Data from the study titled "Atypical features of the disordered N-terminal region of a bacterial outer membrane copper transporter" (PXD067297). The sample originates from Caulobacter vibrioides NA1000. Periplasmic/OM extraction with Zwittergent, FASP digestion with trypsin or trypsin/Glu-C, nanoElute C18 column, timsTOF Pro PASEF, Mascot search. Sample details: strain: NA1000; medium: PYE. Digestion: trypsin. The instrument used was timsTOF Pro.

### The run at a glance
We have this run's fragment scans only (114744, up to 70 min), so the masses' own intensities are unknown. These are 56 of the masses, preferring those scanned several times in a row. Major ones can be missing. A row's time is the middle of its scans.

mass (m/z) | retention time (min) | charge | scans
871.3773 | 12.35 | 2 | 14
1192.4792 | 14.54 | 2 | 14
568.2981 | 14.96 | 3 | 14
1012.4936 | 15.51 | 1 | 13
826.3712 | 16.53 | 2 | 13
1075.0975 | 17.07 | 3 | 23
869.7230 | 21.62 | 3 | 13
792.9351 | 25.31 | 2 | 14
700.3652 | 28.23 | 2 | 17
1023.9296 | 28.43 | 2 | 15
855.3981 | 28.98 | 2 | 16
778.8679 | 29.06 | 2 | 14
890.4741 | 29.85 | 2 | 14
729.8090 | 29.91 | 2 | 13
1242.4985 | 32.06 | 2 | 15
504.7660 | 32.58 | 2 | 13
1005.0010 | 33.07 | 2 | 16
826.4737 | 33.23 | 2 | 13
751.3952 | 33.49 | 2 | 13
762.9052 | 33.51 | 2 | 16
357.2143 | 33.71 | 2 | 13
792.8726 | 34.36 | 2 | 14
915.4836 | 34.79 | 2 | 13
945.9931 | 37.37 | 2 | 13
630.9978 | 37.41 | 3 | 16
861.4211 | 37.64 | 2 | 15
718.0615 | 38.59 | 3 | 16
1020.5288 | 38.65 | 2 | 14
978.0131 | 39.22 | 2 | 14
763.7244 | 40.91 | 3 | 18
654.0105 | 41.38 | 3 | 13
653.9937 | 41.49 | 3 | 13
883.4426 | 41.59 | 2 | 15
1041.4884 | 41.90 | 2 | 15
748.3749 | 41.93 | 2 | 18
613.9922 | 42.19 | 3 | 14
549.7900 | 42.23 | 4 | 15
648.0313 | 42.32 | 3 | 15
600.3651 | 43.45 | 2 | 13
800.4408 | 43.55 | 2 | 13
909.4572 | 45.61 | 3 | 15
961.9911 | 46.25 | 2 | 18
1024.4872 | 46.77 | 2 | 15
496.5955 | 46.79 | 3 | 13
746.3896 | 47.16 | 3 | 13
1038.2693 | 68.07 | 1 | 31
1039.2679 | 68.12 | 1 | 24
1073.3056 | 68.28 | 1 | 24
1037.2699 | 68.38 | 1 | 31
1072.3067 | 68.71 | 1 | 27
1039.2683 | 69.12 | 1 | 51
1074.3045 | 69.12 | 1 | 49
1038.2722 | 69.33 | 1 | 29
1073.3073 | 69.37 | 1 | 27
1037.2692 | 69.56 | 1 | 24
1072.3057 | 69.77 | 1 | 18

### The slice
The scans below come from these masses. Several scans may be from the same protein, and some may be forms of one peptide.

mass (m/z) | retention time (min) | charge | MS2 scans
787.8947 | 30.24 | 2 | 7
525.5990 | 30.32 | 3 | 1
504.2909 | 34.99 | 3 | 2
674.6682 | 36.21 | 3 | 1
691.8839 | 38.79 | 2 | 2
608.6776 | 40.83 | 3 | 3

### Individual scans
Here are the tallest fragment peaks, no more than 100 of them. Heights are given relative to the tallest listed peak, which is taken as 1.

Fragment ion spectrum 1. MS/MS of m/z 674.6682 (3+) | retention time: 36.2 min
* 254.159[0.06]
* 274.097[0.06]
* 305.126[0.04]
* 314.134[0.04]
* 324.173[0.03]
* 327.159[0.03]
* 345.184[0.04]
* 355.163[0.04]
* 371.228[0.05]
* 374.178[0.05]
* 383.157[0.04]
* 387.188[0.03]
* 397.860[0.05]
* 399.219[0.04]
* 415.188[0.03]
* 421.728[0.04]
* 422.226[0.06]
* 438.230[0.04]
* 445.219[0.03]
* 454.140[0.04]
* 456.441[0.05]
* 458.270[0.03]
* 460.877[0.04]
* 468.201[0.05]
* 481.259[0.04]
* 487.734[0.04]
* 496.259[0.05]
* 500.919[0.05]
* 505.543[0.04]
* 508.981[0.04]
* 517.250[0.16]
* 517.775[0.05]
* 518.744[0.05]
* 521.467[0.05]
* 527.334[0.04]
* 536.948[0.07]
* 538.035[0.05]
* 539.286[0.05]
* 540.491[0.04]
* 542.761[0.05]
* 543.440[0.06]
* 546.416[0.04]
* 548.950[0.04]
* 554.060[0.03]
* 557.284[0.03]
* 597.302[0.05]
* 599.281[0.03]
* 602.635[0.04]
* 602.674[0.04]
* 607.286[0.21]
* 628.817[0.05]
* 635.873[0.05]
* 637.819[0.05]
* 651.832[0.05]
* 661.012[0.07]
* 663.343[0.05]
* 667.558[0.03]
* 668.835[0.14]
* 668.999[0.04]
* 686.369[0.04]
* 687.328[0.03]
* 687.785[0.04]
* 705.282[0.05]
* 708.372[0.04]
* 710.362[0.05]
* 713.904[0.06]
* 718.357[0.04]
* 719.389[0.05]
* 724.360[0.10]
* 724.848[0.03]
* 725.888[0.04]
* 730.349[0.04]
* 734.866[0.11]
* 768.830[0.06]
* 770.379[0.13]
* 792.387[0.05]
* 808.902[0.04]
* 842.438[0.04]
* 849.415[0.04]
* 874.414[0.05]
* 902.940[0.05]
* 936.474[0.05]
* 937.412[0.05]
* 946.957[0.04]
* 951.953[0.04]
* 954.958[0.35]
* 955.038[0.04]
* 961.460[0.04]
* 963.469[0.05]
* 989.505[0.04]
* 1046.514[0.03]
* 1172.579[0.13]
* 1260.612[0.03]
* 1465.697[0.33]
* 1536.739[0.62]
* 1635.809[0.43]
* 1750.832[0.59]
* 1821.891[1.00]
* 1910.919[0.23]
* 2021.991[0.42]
Possible sequences:
1. LSADVAERFPSELSGGMQK (99%)
From: Organic solvent resistance transport system ATP-binding protein (CCNA_03810, A0A0H3CG33)
Peak labels: int PSE = 314.134 | b4 = 387.188 | b8²⁺ = 421.728 | y4-H2O = 445.219 | y10²⁺ = 517.250 | b6-H2O = 539.286 | b6 = 557.284 | y6 = 607.286 | b12²⁺ = 651.832 | y12²⁺ = 668.835 | precursor-NH3³⁺ = 668.999 | b13²⁺ = 708.372 | y13-H2O²⁺ = 724.360 | y13-NH3²⁺ = 724.848 | b16²⁺ = 808.902 | b8 = 842.438 | y8 = 849.415 | b17²⁺ = 874.414 | y17-NH3²⁺ = 902.940 | y18²⁺ = 954.958 | b9 = 989.505 | y13 = 1465.697 | y14 = 1536.739 | y15 = 1635.809 | y16 = 1750.832 | y17 = 1821.891 | precursor = 2021.991

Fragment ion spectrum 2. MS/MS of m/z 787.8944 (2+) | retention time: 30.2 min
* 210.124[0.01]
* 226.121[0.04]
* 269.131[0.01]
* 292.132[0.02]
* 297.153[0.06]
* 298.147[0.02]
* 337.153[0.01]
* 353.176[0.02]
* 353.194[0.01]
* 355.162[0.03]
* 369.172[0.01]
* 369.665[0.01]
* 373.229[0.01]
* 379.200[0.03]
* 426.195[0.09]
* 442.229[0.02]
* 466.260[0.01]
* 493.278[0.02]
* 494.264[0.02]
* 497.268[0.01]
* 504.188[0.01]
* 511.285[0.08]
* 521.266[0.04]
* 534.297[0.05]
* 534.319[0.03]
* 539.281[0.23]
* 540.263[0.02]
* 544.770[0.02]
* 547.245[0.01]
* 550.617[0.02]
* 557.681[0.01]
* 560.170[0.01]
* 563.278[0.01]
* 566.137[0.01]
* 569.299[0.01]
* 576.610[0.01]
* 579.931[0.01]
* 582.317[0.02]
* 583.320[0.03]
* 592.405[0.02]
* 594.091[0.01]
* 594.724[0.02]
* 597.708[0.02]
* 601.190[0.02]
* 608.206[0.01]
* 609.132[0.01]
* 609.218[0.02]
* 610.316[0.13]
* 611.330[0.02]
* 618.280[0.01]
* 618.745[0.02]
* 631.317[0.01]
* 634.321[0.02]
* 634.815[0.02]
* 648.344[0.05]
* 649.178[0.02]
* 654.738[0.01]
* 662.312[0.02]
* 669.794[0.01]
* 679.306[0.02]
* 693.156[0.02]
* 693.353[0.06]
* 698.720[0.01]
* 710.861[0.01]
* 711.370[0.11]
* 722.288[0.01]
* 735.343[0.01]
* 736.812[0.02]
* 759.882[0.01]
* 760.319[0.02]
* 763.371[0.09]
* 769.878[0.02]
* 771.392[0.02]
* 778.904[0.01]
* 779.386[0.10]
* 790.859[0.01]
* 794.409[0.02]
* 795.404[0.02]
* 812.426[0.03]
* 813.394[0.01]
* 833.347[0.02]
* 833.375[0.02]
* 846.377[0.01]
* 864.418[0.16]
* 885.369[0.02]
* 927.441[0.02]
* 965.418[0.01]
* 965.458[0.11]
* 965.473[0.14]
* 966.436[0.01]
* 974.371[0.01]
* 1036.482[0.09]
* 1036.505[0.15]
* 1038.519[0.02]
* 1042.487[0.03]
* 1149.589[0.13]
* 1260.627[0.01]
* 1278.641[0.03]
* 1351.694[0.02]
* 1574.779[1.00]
Possible sequences:
1. GPAAELATTDNPYVR (98%)
From: Organic solvent resistance transport system ATP-binding protein (CCNA_03810, A0A0H3CG33)
Peak labels: b3 = 226.121 | b4 = 297.153 | b5 = 426.195 | a6 = 511.285 | b6-H2O = 521.266 | y4 = 534.297 | b6 = 539.281 | b7 = 610.316 | y5-NH3 = 631.317 | y5 = 648.344 | b8-H2O = 693.353 | y13²⁺ = 710.861 | b8 = 711.370 | y6 = 763.371 | precursor-H2O²⁺ = 778.904 | precursor-NH3²⁺ = 779.386 | b9-H2O = 794.409 | b9 = 812.426 | y7 = 864.418 | b10 = 927.441 | y8 = 965.473 | y9 = 1036.505 | y10 = 1149.589 | y11-H2O = 1260.627 | y11 = 1278.641 | precursor = 1574.779

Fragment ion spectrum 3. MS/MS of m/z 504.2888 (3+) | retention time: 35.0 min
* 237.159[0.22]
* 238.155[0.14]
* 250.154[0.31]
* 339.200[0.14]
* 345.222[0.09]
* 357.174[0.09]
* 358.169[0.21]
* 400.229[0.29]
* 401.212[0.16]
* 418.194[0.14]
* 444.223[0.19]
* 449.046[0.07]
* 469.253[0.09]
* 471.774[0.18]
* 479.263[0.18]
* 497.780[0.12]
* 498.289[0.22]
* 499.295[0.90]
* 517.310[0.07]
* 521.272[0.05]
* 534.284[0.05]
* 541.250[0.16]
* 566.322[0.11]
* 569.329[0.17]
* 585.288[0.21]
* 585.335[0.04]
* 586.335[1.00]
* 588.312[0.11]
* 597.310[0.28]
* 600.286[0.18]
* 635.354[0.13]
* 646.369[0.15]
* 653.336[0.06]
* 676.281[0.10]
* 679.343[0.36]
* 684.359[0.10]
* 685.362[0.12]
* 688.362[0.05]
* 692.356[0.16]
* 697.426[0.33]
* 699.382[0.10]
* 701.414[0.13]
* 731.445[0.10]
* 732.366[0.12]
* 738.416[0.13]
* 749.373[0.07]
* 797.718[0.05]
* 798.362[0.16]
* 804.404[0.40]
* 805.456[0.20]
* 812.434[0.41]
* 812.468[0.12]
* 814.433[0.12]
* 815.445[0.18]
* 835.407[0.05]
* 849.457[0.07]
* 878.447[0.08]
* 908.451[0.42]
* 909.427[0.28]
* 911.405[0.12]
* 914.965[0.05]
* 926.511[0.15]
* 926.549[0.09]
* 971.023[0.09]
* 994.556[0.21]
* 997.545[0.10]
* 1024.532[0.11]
Possible sequences:
1. KVLDQLDLSVAPGR (85%)
From: Organic solvent resistance transport system ATP-binding protein (CCNA_03810, A0A0H3CG33)
Peak labels: y5²⁺ = 250.154 | int LDQ = 357.174 | y4 = 400.229 | b9-H2O²⁺ = 497.780 | precursor-H2O³⁺ = 498.289 | y5 = 499.295 | b5-H2O = 566.322 | y6 = 586.335 | b6 = 697.426 | y8 = 814.433 | b9-H2O = 994.556

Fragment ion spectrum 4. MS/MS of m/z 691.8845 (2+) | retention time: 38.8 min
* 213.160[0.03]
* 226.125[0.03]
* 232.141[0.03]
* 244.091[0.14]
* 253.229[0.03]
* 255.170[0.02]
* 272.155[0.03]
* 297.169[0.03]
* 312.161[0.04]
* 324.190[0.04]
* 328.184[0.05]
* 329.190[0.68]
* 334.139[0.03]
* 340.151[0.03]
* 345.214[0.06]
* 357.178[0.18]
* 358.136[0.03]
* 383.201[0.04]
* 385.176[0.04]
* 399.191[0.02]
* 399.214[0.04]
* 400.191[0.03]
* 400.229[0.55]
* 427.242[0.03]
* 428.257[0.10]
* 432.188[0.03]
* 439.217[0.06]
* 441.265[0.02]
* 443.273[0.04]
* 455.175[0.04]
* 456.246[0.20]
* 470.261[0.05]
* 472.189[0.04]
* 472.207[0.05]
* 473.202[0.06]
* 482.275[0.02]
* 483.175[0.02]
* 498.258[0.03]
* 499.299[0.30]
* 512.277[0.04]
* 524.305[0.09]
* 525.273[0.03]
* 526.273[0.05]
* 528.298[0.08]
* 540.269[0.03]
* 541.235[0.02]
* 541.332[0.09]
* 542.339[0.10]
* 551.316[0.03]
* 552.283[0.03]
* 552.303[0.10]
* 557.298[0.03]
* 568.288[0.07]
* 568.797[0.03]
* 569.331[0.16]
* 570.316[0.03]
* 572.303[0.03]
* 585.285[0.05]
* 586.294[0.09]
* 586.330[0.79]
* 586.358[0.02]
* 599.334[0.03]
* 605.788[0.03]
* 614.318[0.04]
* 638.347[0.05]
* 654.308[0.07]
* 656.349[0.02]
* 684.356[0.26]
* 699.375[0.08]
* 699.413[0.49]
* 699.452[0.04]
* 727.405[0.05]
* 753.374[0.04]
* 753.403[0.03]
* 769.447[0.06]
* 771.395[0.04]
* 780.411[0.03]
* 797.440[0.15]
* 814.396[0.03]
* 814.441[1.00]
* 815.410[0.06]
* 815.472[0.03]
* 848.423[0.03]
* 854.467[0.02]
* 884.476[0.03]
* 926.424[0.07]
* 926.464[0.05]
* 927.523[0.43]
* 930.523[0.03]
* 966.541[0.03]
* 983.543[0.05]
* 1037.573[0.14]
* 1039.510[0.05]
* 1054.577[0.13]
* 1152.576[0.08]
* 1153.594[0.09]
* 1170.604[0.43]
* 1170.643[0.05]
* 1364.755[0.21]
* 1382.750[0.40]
Against scan 3, the neutral mass is about 128.09 Da lighter. Shared peaks include scan 3's y4, y5, y6 and y8. Shifted by that mass: scan 3's b6 to 569.331 (b5 here).
Possible sequences:
1. VLDQLDLSVAPGR (99%)
From: Organic solvent resistance transport system ATP-binding protein (CCNA_03810, A0A0H3CG33)
Peak labels: b2 = 213.160 | y2 = 232.141 | int DQ = 244.091 | y3-NH3 = 312.161 | b3 = 328.184 | y3 = 329.190 | int LDQ = 357.178 | y4-NH3 = 383.201 | y8-NH3²⁺ = 399.214 | y4 = 400.229 | b4-NH3 = 439.217 | b4 = 456.246 | int LDQL = 470.261 | int DQLD = 472.207 | y5-NH3 = 482.275 | y5 = 499.299 | y10²⁺ = 528.298 | a5 = 541.332 | b5-H2O = 551.316 | b5-NH3 = 552.303 | b5 = 569.331 | y6 = 586.330 | b6 = 684.356 | y7 = 699.413 | a7 = 769.447 | b7-NH3 = 780.411 | b7 = 797.440 | y8 = 814.441 | b8 = 884.476 | y9 = 927.523 | b9 = 983.543 | y10-H2O = 1037.573 | b10 = 1054.577 | y11-NH3 = 1153.594 | y11 = 1170.604

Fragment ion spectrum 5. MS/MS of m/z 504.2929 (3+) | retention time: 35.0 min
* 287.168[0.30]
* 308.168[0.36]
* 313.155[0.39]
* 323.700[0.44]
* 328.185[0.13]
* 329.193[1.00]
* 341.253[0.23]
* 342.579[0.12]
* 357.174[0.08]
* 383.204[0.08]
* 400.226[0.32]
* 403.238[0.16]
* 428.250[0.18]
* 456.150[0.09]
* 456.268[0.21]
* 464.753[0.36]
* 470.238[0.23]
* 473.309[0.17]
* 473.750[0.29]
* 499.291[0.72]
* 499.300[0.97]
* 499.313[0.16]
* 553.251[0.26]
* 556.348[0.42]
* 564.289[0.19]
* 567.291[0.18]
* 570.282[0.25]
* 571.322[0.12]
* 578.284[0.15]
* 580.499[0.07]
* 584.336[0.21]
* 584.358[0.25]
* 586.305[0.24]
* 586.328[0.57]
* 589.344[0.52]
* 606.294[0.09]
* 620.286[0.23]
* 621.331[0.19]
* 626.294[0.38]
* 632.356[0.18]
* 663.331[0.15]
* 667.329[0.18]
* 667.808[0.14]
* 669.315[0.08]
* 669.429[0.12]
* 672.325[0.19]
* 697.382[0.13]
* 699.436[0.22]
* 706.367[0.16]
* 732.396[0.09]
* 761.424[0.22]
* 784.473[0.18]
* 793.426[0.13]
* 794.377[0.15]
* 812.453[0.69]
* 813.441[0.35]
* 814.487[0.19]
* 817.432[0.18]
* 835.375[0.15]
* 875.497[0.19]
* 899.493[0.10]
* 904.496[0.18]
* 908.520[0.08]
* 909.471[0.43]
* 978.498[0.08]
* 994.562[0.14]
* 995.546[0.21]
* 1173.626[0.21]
The same precursor as scan 3 and at about the same time. Recurring here: scan 3's y4, y5 and y6.
Possible sequences:
1. KVLDQLDLSVAPGR (99%)
From: Organic solvent resistance transport system ATP-binding protein (CCNA_03810, A0A0H3CG33)
Peak labels: int VLD = 328.185 | y3 = 329.193 | b3 = 341.253 | int LDQ = 357.174 | y4-NH3 = 383.204 | y4 = 400.226 | y5 = 499.300 | b5 = 584.336 | y6 = 586.328 | b7 = 812.453 | b8-NH3 = 908.520 | b9-H2O = 994.562 | b9-NH3 = 995.546

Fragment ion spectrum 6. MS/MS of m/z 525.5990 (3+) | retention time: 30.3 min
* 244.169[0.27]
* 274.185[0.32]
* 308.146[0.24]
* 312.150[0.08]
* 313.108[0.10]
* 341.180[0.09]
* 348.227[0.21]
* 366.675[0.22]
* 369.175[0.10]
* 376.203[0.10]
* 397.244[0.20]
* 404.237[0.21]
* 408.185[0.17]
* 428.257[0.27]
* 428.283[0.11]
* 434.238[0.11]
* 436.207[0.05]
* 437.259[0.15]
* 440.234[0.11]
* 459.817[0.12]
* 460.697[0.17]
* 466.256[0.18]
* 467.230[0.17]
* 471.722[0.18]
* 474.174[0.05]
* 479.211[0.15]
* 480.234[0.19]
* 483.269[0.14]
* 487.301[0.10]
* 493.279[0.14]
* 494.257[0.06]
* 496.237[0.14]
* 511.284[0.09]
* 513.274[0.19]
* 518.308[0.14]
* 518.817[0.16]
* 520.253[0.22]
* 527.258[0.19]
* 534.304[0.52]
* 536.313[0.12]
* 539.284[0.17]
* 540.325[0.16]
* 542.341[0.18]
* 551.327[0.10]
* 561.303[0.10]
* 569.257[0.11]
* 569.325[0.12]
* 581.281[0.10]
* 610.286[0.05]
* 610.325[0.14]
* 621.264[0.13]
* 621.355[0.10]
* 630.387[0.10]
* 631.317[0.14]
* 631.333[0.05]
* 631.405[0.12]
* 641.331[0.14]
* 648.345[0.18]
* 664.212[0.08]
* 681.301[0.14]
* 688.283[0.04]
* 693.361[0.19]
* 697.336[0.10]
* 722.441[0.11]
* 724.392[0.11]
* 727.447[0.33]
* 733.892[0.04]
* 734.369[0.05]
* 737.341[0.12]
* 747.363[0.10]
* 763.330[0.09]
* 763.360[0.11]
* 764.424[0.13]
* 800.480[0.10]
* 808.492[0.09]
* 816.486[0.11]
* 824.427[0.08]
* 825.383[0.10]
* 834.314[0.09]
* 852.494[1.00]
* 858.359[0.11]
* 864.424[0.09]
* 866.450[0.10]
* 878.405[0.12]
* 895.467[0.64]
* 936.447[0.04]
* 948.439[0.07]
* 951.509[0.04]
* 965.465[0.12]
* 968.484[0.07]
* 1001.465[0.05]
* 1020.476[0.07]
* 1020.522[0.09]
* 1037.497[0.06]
The same neutral mass as scan 2, in a different charge state and at about the same time. Recurring here: that scan's b6, b7, y4, y5, y6, y7 and y8.
Possible sequences:
1. GPAAELATTDNPYVR (99%)
From: Organic solvent resistance transport system ATP-binding protein (CCNA_03810, A0A0H3CG33)
Peak labels: y2 = 274.185 | b5-H2O = 408.185 | y3 = 437.259 | a6 = 511.284 | y4 = 534.304 | b6 = 539.284 | b7 = 610.325 | y5-NH3 = 631.317 | y5 = 648.345 | b8-H2O = 693.361 | y6 = 763.360 | y7 = 864.424 | y8-NH3 = 948.439 | y8 = 965.465

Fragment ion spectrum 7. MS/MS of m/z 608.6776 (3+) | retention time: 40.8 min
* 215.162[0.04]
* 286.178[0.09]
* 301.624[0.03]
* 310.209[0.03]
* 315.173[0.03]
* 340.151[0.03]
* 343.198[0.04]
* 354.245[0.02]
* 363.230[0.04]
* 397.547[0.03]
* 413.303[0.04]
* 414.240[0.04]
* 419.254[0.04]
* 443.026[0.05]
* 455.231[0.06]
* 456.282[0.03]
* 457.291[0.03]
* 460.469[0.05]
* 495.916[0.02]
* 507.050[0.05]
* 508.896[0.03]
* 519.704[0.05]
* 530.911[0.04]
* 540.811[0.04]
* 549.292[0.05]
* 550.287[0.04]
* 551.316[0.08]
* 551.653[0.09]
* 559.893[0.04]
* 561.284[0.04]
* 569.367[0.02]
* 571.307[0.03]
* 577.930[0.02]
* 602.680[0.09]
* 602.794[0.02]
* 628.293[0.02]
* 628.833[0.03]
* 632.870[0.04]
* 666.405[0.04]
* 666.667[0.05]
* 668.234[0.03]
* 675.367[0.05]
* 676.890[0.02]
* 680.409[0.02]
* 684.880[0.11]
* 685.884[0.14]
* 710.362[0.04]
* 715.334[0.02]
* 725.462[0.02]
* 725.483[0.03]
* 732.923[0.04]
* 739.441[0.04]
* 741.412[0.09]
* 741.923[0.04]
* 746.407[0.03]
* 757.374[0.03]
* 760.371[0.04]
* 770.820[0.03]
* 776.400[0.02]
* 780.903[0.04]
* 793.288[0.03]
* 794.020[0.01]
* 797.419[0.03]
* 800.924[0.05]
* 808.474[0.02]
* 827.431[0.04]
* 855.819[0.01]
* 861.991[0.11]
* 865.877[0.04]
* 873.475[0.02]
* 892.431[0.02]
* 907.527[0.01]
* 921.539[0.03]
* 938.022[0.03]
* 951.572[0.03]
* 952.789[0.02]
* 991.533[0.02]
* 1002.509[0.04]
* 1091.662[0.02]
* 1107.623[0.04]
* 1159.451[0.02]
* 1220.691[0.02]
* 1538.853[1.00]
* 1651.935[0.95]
Possible sequences:
1. TALGLLRPEAGAIELDGK (99%)
From: Organic solvent resistance transport system ATP-binding protein (CCNA_03810, A0A0H3CG33)
Peak labels: b3 = 286.178 | b4 = 343.198 | b7²⁺ = 363.230 | y4-H2O = 414.240 | b5 = 456.282 | y11²⁺ = 550.287 | y16³⁺ = 551.316 | y16³⁺ iso1 = 551.653 | y5 = 561.284 | b6 = 569.367 | precursor-H2O³⁺ = 602.680 | y13²⁺ = 684.880 | b7 = 725.462 | y14²⁺ = 741.412 | y17²⁺ = 861.991 | y9 = 873.475 | b9 = 951.572 | y10 = 1002.509 | y15 = 1538.853 | y16 = 1651.935

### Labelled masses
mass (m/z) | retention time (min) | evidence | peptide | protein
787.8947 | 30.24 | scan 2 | GPAAELATTDNPYVR | Organic solvent resistance transport system ATP-binding protein (A0A0H3CG33)
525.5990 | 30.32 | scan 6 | GPAAELATTDNPYVR | Organic solvent resistance transport system ATP-binding protein (A0A0H3CG33)
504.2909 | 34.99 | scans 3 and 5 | KVLDQLDLSVAPGR | Organic solvent resistance transport system ATP-binding protein (A0A0H3CG33)
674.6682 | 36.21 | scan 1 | LSADVAERFPSELSGGMQK | Organic solvent resistance transport system ATP-binding protein (A0A0H3CG33)
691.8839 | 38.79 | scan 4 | VLDQLDLSVAPGR | Organic solvent resistance transport system ATP-binding protein (A0A0H3CG33)
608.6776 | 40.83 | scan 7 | TALGLLRPEAGAIELDGK | Organic solvent resistance transport system ATP-binding protein (A0A0H3CG33)

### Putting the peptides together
- Scans 1, 2, 3, 4, 5, 6 and 7: 5 peptides of Organic solvent resistance transport system ATP-binding protein (CCNA_03810, A0A0H3CG33). These scans cover residues 21-34, 52-69, 133-151 and 227-241 of its 256 residues.